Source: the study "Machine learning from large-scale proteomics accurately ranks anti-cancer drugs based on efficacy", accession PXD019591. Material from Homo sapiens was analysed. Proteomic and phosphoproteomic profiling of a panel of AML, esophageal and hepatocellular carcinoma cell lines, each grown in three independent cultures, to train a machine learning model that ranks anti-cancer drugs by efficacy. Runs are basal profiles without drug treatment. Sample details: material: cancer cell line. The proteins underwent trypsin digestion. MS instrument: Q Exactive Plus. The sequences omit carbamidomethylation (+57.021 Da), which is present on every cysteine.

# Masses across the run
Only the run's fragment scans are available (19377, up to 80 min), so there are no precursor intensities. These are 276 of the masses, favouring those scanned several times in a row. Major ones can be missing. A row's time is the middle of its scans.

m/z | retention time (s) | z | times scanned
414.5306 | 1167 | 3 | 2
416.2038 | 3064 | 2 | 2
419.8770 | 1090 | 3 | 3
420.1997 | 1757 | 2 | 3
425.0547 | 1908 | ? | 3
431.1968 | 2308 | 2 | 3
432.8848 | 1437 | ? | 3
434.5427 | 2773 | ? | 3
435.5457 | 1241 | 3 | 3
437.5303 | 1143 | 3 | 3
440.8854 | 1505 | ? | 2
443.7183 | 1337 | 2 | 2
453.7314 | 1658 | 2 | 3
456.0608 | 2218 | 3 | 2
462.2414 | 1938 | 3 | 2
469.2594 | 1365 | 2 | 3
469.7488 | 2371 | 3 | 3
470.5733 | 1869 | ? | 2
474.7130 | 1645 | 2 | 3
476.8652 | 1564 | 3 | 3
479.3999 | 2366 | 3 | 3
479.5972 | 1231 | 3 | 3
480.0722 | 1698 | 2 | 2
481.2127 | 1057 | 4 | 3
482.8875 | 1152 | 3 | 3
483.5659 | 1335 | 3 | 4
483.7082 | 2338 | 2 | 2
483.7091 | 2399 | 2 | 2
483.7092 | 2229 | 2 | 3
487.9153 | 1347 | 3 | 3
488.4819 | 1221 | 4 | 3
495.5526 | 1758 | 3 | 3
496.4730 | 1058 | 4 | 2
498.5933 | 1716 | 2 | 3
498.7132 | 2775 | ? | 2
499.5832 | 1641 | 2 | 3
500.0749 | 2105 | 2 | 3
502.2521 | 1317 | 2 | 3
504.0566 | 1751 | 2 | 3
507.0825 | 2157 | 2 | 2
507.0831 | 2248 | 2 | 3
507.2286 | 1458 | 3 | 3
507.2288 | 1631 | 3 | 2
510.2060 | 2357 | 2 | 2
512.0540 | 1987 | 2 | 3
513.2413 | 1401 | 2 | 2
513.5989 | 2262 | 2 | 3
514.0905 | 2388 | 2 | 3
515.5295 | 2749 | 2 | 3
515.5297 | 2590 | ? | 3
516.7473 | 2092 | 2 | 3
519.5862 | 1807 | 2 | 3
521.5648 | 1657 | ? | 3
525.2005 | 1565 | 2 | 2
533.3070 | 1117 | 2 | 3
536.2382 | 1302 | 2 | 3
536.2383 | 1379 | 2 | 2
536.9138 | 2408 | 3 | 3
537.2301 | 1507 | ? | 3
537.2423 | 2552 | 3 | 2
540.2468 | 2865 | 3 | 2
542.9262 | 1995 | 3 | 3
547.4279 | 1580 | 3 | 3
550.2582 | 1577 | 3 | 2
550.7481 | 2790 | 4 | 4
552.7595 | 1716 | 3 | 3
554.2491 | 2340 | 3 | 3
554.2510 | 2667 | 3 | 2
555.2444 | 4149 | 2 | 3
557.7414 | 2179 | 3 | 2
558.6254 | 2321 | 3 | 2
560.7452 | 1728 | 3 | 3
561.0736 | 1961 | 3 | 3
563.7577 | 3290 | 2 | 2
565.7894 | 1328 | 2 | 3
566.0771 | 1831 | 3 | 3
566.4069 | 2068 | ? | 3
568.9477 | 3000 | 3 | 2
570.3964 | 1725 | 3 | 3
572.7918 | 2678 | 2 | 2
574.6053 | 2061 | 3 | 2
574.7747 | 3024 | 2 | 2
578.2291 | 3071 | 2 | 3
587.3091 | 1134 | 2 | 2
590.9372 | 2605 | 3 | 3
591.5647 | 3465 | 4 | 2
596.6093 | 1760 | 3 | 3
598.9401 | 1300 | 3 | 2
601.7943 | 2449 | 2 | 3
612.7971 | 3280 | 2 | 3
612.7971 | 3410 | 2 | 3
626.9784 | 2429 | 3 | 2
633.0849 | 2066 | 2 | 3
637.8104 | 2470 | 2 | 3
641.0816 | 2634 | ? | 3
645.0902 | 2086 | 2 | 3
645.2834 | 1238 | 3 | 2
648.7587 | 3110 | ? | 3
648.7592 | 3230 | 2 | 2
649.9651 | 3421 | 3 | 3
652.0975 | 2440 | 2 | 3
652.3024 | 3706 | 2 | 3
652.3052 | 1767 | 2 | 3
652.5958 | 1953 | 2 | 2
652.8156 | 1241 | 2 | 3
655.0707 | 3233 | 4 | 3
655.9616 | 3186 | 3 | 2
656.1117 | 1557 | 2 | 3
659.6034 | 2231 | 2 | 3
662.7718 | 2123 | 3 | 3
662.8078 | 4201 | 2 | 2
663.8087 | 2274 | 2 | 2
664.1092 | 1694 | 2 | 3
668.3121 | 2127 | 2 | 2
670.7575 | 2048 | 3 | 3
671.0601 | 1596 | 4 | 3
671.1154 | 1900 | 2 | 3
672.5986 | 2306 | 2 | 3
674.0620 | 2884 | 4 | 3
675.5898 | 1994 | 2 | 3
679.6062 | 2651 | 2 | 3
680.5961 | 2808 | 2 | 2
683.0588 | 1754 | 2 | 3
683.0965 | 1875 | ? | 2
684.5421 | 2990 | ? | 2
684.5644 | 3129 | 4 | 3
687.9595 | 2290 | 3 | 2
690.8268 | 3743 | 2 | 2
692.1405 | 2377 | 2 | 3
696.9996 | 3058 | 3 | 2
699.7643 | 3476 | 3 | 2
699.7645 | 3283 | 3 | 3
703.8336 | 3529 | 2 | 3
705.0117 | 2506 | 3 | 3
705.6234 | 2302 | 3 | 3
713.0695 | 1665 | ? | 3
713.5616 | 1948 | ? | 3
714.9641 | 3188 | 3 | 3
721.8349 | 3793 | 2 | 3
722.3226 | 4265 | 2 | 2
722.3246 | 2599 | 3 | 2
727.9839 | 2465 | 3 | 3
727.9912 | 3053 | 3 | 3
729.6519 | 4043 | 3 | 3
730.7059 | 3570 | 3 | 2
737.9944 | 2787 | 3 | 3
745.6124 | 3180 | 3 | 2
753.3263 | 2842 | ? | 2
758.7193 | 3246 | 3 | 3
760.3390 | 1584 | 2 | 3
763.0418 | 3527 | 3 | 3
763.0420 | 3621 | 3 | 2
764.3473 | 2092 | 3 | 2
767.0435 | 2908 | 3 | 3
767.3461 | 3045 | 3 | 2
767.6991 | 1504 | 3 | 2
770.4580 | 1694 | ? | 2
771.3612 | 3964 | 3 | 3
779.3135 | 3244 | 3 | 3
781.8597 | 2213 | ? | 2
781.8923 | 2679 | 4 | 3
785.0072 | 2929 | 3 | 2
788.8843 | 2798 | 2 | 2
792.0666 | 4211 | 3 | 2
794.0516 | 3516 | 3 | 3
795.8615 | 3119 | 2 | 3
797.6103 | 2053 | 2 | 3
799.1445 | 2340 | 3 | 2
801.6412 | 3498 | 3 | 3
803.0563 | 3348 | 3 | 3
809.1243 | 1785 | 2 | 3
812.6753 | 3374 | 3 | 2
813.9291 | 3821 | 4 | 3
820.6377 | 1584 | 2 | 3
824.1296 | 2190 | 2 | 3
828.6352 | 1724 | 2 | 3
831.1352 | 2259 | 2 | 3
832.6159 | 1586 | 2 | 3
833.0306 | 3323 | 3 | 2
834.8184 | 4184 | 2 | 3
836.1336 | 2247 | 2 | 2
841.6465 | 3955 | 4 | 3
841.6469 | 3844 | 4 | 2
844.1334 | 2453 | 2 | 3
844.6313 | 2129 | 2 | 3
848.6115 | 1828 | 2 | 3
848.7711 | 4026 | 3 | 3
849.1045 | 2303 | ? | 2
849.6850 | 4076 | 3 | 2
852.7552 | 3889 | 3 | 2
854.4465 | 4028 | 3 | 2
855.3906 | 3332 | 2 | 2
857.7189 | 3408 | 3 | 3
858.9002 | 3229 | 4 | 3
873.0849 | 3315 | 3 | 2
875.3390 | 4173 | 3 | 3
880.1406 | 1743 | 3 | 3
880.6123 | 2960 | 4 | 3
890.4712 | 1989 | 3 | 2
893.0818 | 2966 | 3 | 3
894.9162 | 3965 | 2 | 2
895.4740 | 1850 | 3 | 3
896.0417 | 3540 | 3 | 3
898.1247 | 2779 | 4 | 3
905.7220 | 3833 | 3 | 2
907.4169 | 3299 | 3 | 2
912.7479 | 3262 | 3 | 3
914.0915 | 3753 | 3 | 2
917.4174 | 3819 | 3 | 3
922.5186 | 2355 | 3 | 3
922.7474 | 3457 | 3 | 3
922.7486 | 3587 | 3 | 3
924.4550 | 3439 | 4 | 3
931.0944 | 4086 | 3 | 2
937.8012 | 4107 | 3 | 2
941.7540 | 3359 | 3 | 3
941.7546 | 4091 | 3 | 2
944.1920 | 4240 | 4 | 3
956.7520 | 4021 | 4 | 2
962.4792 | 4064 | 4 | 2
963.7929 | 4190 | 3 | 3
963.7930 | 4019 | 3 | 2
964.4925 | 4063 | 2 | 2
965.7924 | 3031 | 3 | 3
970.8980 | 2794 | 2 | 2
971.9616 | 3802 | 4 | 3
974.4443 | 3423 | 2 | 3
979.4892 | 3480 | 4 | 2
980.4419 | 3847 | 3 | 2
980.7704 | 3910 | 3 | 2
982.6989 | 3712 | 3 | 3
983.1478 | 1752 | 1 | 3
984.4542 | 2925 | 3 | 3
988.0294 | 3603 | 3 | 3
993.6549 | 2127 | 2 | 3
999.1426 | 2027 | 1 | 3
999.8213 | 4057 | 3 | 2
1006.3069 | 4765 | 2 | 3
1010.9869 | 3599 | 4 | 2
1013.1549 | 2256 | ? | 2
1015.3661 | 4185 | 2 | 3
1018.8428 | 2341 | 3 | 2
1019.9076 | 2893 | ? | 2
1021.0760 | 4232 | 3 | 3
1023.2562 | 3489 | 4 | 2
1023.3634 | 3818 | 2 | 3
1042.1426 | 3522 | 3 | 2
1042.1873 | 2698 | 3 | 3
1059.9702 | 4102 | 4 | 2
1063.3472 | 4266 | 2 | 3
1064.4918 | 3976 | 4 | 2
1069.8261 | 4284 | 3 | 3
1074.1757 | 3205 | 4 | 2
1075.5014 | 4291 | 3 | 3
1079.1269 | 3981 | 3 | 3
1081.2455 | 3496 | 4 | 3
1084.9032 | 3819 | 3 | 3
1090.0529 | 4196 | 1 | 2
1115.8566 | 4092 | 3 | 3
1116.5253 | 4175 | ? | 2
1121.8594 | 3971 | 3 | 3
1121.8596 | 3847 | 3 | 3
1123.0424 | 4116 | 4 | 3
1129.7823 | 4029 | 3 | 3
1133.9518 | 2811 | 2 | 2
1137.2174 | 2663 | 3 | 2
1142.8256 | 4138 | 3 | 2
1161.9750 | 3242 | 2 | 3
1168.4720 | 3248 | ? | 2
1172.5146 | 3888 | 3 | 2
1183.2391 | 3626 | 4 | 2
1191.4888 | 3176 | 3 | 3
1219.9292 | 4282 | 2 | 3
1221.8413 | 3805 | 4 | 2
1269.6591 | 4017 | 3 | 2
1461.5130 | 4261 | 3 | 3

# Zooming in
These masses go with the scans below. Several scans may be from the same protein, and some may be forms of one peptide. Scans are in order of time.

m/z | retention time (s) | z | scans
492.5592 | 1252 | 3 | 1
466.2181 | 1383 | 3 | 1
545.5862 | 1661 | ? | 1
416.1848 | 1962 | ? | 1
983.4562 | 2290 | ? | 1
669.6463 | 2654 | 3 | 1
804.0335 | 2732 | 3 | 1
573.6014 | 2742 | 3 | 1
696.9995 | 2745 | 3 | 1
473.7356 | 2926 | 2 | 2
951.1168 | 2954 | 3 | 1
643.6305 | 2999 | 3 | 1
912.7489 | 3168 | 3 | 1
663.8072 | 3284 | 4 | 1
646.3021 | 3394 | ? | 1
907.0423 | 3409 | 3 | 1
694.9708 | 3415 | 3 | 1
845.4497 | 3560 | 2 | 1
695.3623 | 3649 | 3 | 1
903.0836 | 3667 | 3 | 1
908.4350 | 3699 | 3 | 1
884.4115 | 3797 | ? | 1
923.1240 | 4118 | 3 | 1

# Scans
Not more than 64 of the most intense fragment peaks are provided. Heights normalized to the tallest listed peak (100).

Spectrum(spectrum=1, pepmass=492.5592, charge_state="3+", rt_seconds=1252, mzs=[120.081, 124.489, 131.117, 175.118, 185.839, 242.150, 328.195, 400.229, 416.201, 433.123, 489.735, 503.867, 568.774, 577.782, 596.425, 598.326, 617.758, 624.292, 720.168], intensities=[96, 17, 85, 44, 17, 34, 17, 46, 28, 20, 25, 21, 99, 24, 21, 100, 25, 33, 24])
Identified fragments: 598.326 y5+; 568.774 y11-H3PO4++; 400.229 y3+; 175.118 y1+; 242.150 b2+; 489.735 b10-H3PO4++; 617.758 y11++
Top hit: LQSASSHS[Phospho]PTPQR
How sure: 0.55
Next best: LQSASS[Phospho]HSPTPQR - 0.15; LQSAS[Phospho]SHSPTPQR - 0.15

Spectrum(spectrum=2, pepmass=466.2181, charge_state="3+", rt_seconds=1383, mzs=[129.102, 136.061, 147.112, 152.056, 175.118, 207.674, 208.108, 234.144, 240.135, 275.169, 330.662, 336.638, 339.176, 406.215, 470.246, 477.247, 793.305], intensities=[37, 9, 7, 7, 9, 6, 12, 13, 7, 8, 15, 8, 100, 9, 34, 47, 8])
Identified fragments: 477.247 y4+; 129.102 y1-H2O+; 470.246 b5+; 275.169 y2+; 147.112 y1+
Top hit: ARGQGSS[Phospho]PVAMQK
How sure: 0.75
Next best: ARGQGS[Phospho]SPVAMQK - 0.15

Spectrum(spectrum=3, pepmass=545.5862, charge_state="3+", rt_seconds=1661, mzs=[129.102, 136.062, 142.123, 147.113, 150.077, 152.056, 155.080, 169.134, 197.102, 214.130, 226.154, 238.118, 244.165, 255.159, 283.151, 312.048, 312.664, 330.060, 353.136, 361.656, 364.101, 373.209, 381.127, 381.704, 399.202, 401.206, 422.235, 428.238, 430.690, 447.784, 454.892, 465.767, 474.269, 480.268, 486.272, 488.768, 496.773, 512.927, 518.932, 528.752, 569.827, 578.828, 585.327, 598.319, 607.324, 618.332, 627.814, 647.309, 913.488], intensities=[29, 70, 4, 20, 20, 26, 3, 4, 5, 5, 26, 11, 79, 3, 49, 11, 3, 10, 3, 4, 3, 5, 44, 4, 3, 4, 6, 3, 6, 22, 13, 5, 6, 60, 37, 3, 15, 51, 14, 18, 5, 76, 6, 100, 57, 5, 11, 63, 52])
Identified fragments: 244.165 y2+; 578.828 y11-H3PO4++; 647.309 b12-H3PO4++; 512.927 precursor-H3PO4+++; 283.151 b3-H3PO4+; 381.127 b3+; 129.102 y1-H2O+; 226.154 y2-H2O+; 147.113 y1+; 528.752 b9++; 627.814 y11++; 430.690 b7++; 197.102 b2-NH3+; 214.130 b2+; 381.704 b7-H3PO4++; 364.101 b3-NH3+; 155.080 internal PG; 353.136 a3+
Top hit: GRS[Phospho]PPERPVPGT[Phospho]PK
How sure: 0.90

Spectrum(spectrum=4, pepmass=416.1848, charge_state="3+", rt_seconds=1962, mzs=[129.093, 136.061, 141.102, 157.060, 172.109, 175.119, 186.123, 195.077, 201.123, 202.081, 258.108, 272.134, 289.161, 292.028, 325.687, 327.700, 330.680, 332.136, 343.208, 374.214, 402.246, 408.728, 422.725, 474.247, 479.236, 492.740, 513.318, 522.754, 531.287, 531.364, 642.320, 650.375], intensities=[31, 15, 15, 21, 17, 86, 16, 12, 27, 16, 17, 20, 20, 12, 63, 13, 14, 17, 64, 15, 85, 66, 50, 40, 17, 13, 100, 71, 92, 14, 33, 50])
Identified fragments: 513.318 y5+; 175.119 y1+; 408.728 y8-H3PO4++; 343.208 y3+; 325.687 y6++; 650.375 y6+; 474.247 y9-H3PO4++; 172.109 y3++; 202.081 b2+; 374.214 y7++
Top hit: SNMS[Phospho]PHGLPAR
How sure: 0.99

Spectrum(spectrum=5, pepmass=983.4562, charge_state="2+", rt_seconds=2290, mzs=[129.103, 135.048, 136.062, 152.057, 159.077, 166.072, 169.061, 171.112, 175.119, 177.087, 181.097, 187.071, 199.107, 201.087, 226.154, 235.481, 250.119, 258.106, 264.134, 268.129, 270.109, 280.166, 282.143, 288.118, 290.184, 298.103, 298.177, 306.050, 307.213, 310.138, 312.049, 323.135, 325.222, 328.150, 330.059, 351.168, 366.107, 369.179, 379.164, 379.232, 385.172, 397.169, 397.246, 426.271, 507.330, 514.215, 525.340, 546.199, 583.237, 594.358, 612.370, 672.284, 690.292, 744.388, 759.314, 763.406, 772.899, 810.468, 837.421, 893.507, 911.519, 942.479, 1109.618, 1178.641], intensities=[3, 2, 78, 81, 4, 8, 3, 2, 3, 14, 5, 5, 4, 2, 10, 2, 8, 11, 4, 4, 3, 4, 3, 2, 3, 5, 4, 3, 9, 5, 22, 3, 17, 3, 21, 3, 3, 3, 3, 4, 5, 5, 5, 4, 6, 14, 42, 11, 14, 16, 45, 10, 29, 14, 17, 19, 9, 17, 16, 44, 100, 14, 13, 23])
Identified fragments: 911.519 b9+; 612.370 b6+; 893.507 b9-H2O+; 525.340 b5+; 690.292 y7+; 1178.641 b12-H3PO4+; 810.468 b8+; 325.222 b3+; 759.314 y8-H3PO4+; 594.358 b6-H2O+; 177.087 y2+; 514.215 internal PTEGE; 1109.618 b11+; 258.106 internal GEA; 226.154 b2+; 672.284 y7-H2O+; 307.213 b3-H2O+; 507.330 b5-H2O+; 385.172 internal PTEG; 187.071 internal EG; 310.138 internal PTE-H2O; 181.097 internal PT-H2O; 397.246 internal PVTV; 280.166 internal PVT-H2O; 426.271 b4+; 159.077 y2-H2O+; 298.177 internal PVT; 199.107 internal PT; 328.150 internal PTE; 366.107 internal PTS[Phospho]; 169.061 internal EG-H2O; 201.087 internal EA; 288.118 y3-H2O+; 171.112 internal PT-CO
Top hit: KPVTVSPTTPTS[Phospho]PTEGEAS
How sure: 0.98

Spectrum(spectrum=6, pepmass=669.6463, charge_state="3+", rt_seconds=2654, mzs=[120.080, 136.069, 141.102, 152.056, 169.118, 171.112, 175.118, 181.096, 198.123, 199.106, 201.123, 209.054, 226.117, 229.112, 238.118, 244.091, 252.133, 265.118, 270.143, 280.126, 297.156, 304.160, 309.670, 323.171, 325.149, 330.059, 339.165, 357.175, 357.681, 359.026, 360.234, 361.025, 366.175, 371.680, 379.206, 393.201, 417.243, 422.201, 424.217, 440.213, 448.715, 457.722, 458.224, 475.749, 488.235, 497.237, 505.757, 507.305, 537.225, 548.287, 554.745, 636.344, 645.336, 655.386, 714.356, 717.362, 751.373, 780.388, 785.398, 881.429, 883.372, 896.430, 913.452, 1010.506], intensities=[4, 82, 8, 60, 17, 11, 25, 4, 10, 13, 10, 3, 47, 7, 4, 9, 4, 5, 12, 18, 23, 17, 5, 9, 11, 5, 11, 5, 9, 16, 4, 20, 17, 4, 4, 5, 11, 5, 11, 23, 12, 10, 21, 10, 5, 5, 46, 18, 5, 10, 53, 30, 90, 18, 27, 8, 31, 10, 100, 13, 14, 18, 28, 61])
Identified fragments: 785.398 y7-H3PO4+; 645.336 y5+; 1010.506 y9-H3PO4+; 554.745 y9++; 226.117 internal PQ; 505.757 y9-H3PO4++; 913.452 y8-H3PO4+; 714.356 y6-H3PO4+; 175.118 y1+; 440.213 b5-H2O+; 297.156 internal PQA; 458.224 b5+; 304.160 y2+; 883.372 y7+; 881.429 b10-H2O+; 199.106 b2+; 270.143 b3+; 417.243 y3+; 339.165 b4-H2O+; 171.112 a2+; 780.388 b9-H2O+; 198.123 internal PQ-CO; 548.287 y4+; 357.681 y6-H3PO4++; 323.171 y5++; 393.201 y7-H3PO4++; 357.175 b4+; 181.096 b2-H2O+; 252.133 b3-H2O+
Top hit: TPASTPVSGTPQAS[Phospho]PMIER
How sure: 0.99

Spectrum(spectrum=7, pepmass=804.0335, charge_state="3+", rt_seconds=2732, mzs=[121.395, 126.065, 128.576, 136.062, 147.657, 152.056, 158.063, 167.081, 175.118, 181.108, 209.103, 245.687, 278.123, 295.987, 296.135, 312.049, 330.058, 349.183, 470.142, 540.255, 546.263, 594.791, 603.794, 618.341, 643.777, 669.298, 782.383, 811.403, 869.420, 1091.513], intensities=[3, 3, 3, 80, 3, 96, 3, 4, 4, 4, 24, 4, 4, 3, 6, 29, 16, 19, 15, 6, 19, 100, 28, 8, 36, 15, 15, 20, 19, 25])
Identified fragments: 594.791 y12-H3PO4++; 643.777 y12++; 1091.513 y11-H3PO4+; 209.103 b2+; 811.403 y7+; 869.420 b8+; 349.183 y3+; 546.263 y11-H3PO4++; 669.298 b6+; 782.383 b7+; 540.255 b5+; 296.135 b3+; 175.118 y1+; 278.123 b3-H2O+; 181.108 a2+
Top hit: AHSLMELSPSAPPGGS[Phospho]PHLDSSR
How sure: 0.99

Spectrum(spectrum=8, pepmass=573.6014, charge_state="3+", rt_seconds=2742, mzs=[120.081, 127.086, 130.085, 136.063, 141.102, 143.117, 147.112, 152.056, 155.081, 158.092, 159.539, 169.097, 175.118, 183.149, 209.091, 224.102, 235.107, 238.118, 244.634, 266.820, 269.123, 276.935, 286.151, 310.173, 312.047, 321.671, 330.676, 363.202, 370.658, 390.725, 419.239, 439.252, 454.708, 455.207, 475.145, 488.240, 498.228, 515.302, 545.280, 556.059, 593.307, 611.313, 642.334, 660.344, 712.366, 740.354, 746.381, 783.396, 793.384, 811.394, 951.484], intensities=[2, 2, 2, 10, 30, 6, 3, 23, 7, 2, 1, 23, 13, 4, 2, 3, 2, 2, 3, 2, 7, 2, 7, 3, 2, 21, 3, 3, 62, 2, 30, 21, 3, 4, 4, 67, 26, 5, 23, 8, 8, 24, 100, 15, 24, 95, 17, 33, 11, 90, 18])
Identified fragments: 642.334 y6-H3PO4+; 740.354 b6+; 811.394 b7+; 370.658 y6++; 783.396 a7+; 419.239 y3+; 141.102 internal AP-CO; 498.228 b4+; 611.313 b5+; 712.366 a6+; 169.097 internal AP; 545.280 y5-H3PO4+; 321.671 y6-H3PO4++; 746.381 y14-H3PO4++; 175.118 y1+; 793.384 b7-H2O+; 593.307 b5-H2O+; 269.123 b2-NH3+; 155.081 internal PG; 286.151 b2+; 244.634 y4-H3PO4++; 454.708 y8++; 120.081 imm. F; 127.086 internal PG-CO; 158.092 y1-NH3+
Top hit: ERPDLEAPAPGS[Phospho]PFR
How sure: 0.99

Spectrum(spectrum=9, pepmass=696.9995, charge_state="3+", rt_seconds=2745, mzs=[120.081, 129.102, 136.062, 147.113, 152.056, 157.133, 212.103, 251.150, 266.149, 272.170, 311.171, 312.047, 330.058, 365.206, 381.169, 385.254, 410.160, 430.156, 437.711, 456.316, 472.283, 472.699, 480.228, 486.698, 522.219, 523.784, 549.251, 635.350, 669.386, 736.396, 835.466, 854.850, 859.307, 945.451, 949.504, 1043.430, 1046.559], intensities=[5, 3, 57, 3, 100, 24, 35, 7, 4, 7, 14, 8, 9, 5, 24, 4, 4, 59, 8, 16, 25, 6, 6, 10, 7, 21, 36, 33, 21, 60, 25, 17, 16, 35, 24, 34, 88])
Identified fragments: 1046.559 y9+; 736.396 y6+; 430.156 b7++; 549.251 b5-H3PO4+; 945.451 b9-H3PO4+; 212.103 internal PN; 1043.430 b9+; 635.350 y5+; 835.466 y7+; 472.283 y4+; 949.504 y8+; 381.169 b7-H3PO4++; 523.784 y9++; 859.307 b7+; 311.171 internal PNV; 486.698 b8++; 437.711 b8-H3PO4++; 272.170 y2+; 522.219 b9++; 480.228 b4+; 365.206 b3+; 385.254 y3+
Top hit: ARHDS[Phospho]PDLAPNVTYSLPR
How sure: 0.99

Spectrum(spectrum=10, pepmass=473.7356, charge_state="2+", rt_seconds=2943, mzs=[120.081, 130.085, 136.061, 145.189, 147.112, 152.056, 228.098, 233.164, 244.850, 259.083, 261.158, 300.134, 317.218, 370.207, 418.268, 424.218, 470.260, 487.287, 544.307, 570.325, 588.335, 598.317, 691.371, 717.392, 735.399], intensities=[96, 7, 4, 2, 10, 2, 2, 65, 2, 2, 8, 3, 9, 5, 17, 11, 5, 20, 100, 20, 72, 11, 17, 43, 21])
Identified fragments: 120.081 imm. F; 588.335 y6-H3PO4+; 233.164 a2+; 735.399 y7-H3PO4+; 487.287 y5-H3PO4+; 418.268 y4+; 147.112 y1+; 317.218 y3+; 261.158 b2+; 130.085 y1-NH3+
Top hit: LFTS[Phospho]TGLK
How sure: 0.90
Next best: LFT[Phospho]STGLK - 0.10

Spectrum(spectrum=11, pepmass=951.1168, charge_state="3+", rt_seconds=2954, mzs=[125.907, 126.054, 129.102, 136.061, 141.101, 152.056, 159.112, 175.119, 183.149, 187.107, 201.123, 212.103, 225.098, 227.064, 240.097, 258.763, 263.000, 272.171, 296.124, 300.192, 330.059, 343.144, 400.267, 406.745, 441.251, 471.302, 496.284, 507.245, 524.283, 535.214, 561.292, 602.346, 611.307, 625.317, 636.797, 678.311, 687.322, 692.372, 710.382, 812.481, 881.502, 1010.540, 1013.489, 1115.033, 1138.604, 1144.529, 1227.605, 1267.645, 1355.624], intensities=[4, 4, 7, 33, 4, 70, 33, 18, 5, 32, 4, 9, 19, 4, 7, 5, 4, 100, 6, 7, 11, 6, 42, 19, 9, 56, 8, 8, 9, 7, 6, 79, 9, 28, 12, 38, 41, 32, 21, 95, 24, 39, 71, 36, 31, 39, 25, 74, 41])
Identified fragments: 272.171 y2+; 812.481 y7+; 602.346 y5+; 1267.645 y11-H3PO4+; 1013.489 b10+; 471.302 y4+; 400.267 y3+; 687.322 b13++; 1355.624 b13-H2O+; 1010.540 y9-H3PO4+; 1144.529 b11+; 678.311 b13-H2O++; 159.112 a2+; 187.107 b2+; 692.372 b7-H2O+; 1138.604 y10-H3PO4+; 881.502 y8-H3PO4+; 710.382 b7+; 225.098 internal SH; 406.745 y7++; 175.119 y1+; 636.797 b12++; 524.283 b5+; 441.251 y8-H3PO4++; 507.245 b10++; 496.284 a5+; 300.192 b3+; 201.123 internal IS
Top hit: SVISHSVTSDMQTIEQES[Phospho]PIMAKPR
How sure: 0.99

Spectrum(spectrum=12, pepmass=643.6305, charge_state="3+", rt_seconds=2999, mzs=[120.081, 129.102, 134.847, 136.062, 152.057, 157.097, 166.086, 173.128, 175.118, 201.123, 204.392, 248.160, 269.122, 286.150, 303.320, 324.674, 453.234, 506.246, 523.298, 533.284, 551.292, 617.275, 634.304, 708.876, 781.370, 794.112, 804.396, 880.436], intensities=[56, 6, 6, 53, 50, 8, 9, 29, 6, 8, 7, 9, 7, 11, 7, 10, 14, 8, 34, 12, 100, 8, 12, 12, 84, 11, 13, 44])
Identified fragments: 551.292 b5+; 781.370 y6+; 120.081 imm. F; 880.436 y7+; 523.298 a5+; 804.396 b8-H3PO4+; 533.284 b5-H2O+; 634.304 y5+; 286.150 b2+; 324.674 b6++; 248.160 y2+; 506.246 y4+; 617.275 y5-NH3+; 269.122 b2-NH3+; 129.102 y1-H2O+
Top hit: ERPPAPS[Phospho]SFVFQEETK
How sure: 0.65
Next best: ERPPAPSS[Phospho]FVFQEETK - 0.30

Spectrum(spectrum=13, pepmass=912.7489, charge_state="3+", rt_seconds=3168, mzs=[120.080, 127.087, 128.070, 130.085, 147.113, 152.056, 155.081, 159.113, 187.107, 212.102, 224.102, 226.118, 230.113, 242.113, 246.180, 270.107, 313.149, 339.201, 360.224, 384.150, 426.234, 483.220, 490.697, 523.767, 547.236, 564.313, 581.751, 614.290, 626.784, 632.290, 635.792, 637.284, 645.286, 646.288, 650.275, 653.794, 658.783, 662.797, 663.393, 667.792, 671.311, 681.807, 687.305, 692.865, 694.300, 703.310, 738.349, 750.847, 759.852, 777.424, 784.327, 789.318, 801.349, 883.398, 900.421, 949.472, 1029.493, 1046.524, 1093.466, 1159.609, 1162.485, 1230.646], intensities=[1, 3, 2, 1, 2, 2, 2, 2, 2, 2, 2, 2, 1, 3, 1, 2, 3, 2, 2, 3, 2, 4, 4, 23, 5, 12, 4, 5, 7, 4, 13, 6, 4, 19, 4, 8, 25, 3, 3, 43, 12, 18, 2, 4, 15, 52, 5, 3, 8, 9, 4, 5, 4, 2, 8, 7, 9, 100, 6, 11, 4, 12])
Identified fragments: -
Top hit: unassigned

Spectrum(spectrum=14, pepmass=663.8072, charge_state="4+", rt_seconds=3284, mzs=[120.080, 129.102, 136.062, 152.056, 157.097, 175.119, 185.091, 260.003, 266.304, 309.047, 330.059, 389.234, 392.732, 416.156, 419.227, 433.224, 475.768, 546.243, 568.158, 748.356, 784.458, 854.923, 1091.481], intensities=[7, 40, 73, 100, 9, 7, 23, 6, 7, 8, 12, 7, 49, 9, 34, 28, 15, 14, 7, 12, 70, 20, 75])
Identified fragments: 1091.481 y8+; 419.227 internal LTGF; 185.091 b2+; 854.923 y14++; 546.243 y8++; 748.356 y5+; 416.156 b8++; 157.097 a2+; 120.080 imm. F; 175.119 y1+
Top hit: SPS[Phospho]AGDVHILTGFAKPMDIYCHR
How sure: 0.65
Next best: S[Phospho]PSAGDVHILTGFAKPMDIYCHR - 0.20

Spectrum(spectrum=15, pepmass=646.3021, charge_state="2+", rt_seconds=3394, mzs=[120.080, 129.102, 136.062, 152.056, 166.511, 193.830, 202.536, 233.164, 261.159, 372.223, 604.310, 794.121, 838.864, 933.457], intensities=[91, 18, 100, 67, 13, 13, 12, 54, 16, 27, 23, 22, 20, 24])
Identified fragments: 120.080 imm. F; 233.164 a2+; 372.223 y4+; 933.457 y9-H3PO4+; 604.310 y6-H3PO4+; 129.102 y1-H2O+; 261.159 b2+
Top hit: FLSLEYS[Phospho]PAGK
How sure: 0.85

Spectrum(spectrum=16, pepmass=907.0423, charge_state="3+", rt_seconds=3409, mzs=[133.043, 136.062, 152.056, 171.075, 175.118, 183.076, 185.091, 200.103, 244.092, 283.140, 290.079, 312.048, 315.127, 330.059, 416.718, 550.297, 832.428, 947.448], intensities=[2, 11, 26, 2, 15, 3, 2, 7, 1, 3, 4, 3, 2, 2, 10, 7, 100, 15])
Identified fragments: 832.428 y7+; 947.448 y8+; 175.118 y1+; 416.718 y7++; 200.103 b2+; 550.297 y4+; 290.079 internal CE; 183.076 b2-NH3+; 283.140 internal PGQ; 133.043 imm. C(cam); 315.127 b3+; 244.092 internal QD
Top hit: AQDS[Phospho]VGRSDNEMCELDPGQFIDR
How sure: 0.55
Next best: AQDSVGRS[Phospho]DNEMCELDPGQFIDR - 0.35

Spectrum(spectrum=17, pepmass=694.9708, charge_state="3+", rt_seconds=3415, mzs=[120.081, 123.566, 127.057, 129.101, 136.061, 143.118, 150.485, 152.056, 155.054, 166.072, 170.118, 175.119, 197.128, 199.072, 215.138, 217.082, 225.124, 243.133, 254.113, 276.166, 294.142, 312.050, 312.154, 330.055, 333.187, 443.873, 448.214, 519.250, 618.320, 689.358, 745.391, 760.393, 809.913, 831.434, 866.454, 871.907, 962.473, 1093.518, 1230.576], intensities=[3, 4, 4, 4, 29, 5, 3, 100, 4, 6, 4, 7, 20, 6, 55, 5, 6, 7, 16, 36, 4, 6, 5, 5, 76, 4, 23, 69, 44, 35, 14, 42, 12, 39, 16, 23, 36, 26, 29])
Identified fragments: 333.187 y3+; 519.250 y5+; 215.138 a2+; 618.320 y6+; 760.393 y8+; 831.434 y9+; 276.166 y2+; 962.473 y10+; 689.358 y7+; 1230.576 y12+; 1093.518 y11+; 448.214 y4+; 871.907 y17-H3PO4++; 243.133 b2+; 175.119 y1+; 199.072 internal SE-H2O; 225.124 b2-H2O+; 217.082 internal SE; 312.154 b3-H2O+
Top hit: ELSES[Phospho]QVHMMAAAVADGTR
How sure: 0.55
Next best: ELS[Phospho]ESQVHMMAAAVADGTR - 0.45

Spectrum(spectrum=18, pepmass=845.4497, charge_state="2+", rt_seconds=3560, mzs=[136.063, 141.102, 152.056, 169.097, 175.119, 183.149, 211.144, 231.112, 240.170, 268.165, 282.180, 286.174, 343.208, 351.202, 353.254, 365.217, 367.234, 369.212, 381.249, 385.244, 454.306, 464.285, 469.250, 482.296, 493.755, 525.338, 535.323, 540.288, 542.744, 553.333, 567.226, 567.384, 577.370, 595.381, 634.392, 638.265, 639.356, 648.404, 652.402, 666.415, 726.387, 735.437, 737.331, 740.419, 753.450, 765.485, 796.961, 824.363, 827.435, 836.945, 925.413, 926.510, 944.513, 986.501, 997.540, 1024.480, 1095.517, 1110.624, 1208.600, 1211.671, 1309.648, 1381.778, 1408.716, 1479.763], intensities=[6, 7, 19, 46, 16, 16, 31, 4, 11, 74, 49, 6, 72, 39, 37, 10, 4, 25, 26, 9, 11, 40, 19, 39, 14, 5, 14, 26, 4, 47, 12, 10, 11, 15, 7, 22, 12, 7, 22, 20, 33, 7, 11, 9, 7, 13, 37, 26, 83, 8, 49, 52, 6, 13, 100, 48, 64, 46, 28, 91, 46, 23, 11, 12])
Identified fragments: 997.540 y11-H3PO4+; 1211.671 y13-H3PO4+; 827.435 y9-H3PO4+; 268.165 internal PAV; 343.208 y3+; 1095.517 y11+; 926.510 y10-H3PO4+; 282.180 b3+; 925.413 y9+; 1024.480 y10+; 553.333 internal PAVTLA; 169.097 internal PA; 1309.648 y13+; 1110.624 y12-H3PO4+; 464.285 b5-H2O+; 482.296 b5+; 353.254 a4+; 726.387 y8-H3PO4+; 211.144 b2+; 1208.600 y12+; 540.288 y6-H3PO4+; 824.363 y8+; 381.249 b4+; 369.212 internal PAVT; 1381.778 y15-H3PO4+; 638.265 y6+; 666.415 b7+; 469.250 y5-H3PO4+; 183.149 a2+; 175.119 y1+; 595.381 b6+; 765.485 b8+; 1479.763 y15+; 639.356 y7-H3PO4+; 567.226 y5+; 577.370 b6-H2O+; 1408.716 y14+; 737.331 y7+; 567.384 a6+; 385.244 internal AVTL; 141.102 internal PA-CO; 648.404 b7-H2O+; 286.174 internal TLA
Top hit: IPAVTLAVTSVAGS[Phospho]PAR
How sure: 0.99

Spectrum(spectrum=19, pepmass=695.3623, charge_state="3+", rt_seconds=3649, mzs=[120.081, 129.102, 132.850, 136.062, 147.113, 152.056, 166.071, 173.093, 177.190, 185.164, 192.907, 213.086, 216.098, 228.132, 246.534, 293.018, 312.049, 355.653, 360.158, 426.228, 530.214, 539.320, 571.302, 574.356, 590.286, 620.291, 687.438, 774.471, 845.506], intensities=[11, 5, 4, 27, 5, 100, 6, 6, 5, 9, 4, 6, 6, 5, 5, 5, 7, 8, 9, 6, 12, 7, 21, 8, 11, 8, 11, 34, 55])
Identified fragments: 845.506 y9+; 774.471 y8+; 571.302 b12-H3PO4++; 687.438 y7+; 574.356 y6+; 620.291 b12++; 147.113 y1+; 129.102 y1-H2O+
Top hit: RSATLSGS[Phospho]ATNLASLTAALAK
How sure: 0.25
Next best: RSATLS[Phospho]GSATNLASLTAALAK - 0.20; RS[Phospho]ATLSGSATNLASLTAALAK - 0.15; RSATLSGSAT[Phospho]NLASLTAALAK - 0.15

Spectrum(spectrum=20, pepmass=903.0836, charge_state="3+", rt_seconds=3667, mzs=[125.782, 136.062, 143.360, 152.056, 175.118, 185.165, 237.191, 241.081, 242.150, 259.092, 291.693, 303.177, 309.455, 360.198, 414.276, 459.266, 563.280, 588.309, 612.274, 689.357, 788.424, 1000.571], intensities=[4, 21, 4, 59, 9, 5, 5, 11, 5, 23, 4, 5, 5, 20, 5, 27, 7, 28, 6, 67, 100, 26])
Identified fragments: 788.424 y7+; 689.357 y6+; 588.309 y5+; 459.266 y4+; 1000.571 y9+; 259.092 internal EE; 360.198 y3+; 241.081 internal EE-H2O; 175.118 y1+; 242.150 b3+; 303.177 y2+
Top hit: GALNGQGALNS[Phospho]QEEEEVIVTEVGQR
How sure: 0.90

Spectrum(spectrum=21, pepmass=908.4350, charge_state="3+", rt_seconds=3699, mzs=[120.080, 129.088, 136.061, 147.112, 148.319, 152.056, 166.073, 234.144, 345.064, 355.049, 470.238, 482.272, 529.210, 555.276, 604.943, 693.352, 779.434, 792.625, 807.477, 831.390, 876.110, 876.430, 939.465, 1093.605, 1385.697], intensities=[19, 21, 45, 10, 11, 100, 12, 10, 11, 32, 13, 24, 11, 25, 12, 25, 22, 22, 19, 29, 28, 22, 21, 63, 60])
Identified fragments: 1385.697 y13-H3PO4+; 831.390 y7+; 693.352 y13-H3PO4++; 555.276 b10-H2O++; 482.272 b4+; 779.434 b7+; 939.465 b8+; 120.080 imm. F; 470.238 b8++; 234.144 y2+; 147.112 y1+
Top hit: RPLDSPLCTSLGFAS[Phospho]PLHSLEMSK
How sure: 0.55
Next best: RPLDSPLCTS[Phospho]LGFASPLHSLEMSK - 0.20; RPLDSPLCT[Phospho]SLGFASPLHSLEMSK - 0.10

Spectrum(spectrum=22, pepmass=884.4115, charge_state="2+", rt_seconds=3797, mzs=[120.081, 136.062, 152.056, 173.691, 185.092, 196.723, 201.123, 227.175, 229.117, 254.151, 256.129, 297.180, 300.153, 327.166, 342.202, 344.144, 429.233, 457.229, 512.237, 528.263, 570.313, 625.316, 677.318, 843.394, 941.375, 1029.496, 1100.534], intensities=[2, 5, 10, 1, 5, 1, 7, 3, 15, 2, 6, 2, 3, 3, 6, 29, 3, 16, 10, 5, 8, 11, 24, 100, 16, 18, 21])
Identified fragments: 843.394 y9-H3PO4+; 344.144 b3+; 677.318 y7+; 1100.534 y12-H3PO4+; 1029.496 y11-H3PO4+; 457.229 b4+; 941.375 y9+; 229.117 b2+; 570.313 b5+; 201.123 a2+; 342.202 internal LDL; 185.092 internal PS; 429.233 a4+; 227.175 internal LL
Top hit: DLDLLASVPS[Phospho]PSSSGSR
How sure: 0.85

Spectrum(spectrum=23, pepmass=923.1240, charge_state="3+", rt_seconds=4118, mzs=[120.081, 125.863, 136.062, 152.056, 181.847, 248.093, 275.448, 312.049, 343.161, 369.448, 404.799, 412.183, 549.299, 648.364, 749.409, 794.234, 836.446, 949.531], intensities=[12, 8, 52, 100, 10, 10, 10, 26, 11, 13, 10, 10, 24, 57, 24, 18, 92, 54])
Identified fragments: 836.446 y8+; 648.364 y6+; 949.531 y9+; 549.299 y5+; 749.409 y7+; 120.081 imm. F; 343.161 b4+
Top hit: IGDGLS[Phospho]PLPHLTESSSFLSTVTSVSR
How sure: 0.30
Next best: IGDGLSPLPHLTES[Phospho]SSFLSTVTSVSR - 0.10; IGDGLSPLPHLTESS[Phospho]SFLSTVTSVSR - 0.10; IGDGLSPLPHLTESSS[Phospho]FLSTVTSVSR - 0.05

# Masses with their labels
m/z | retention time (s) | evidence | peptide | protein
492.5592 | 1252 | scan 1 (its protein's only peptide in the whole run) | LQSASSHS[Phospho]PTPQR (uncertain) | DNM2, if the peptide is right (rests on one peptide)
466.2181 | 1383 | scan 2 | ARGQGSS[Phospho]PVAMQK (site uncertain) | VCL
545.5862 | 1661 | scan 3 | GRS[Phospho]PPERPVPGT[Phospho]PK | MTCL1
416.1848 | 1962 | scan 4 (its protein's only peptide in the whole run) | SNMS[Phospho]PHGLPAR | MTA1 (rests on one peptide)
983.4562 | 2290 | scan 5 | KPVTVSPTTPTS[Phospho]PTEGEAS | DYNC1LI1
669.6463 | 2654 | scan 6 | TPASTPVSGTPQAS[Phospho]PMIER | BAIAP2L1
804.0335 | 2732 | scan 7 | AHSLMELSPSAPPGGS[Phospho]PHLDSSR | STIM1
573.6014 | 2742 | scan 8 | ERPDLEAPAPGS[Phospho]PFR | KIF13B
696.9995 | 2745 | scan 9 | ARHDS[Phospho]PDLAPNVTYSLPR | BUD13
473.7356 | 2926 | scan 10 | LFTS[Phospho]TGLK (site uncertain) | AKAP12
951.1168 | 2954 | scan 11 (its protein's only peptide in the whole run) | SVISHSVTSDMQTIEQES[Phospho]PIMAKPR | ARFGAP3 (rests on one peptide)
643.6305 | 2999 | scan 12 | ERPPAPS[Phospho]SFVFQEETK (site uncertain) | AKAP12
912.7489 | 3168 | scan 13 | not assigned | -
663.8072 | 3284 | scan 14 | SPS[Phospho]AGDVHILTGFAKPMDIYCHR (site uncertain) | INPP5F
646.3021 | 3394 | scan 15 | FLSLEYS[Phospho]PAGK | ARHGAP39
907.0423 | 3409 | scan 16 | AQDS[Phospho]VGRSDNEMCELDPGQFIDR (site uncertain) | PROX1
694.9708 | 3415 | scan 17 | ELSES[Phospho]QVHMMAAAVADGTR (site uncertain) | AKAP12
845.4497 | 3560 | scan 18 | IPAVTLAVTSVAGS[Phospho]PAR | MTCL1
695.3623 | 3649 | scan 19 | RSATLSGS[Phospho]ATNLASLTAALAK (only a guess) | KIF13B, if the peptide is right
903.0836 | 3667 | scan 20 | GALNGQGALNS[Phospho]QEEEEVIVTEVGQR | AKAP12
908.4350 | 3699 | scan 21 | RPLDSPLCTSLGFAS[Phospho]PLHSLEMSK (site uncertain) | MTCL1
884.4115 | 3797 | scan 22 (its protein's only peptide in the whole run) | DLDLLASVPS[Phospho]PSSSGSR | SMAP2 (rests on one peptide)
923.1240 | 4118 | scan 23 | IGDGLS[Phospho]PLPHLTESSSFLSTVTSVSR (only a guess) | MTCL1, if the peptide is right

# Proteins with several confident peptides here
- Scans 3, 18 and 21: 3 peptides of Microtubule cross-linking factor 1 (MTCL1, Q9Y4B5). These scans cover residues 183-199, 304-317 and 1574-1597 of its 1905 residues. Scan 23 may belong here too.
- Scans 10, 12, 17 and 20: 4 peptides of A-kinase anchor protein 12 (AKAP12, Q02952). These scans cover residues 86-110, 519-526, 883-901 and 1219-1234 of its 1782 residues.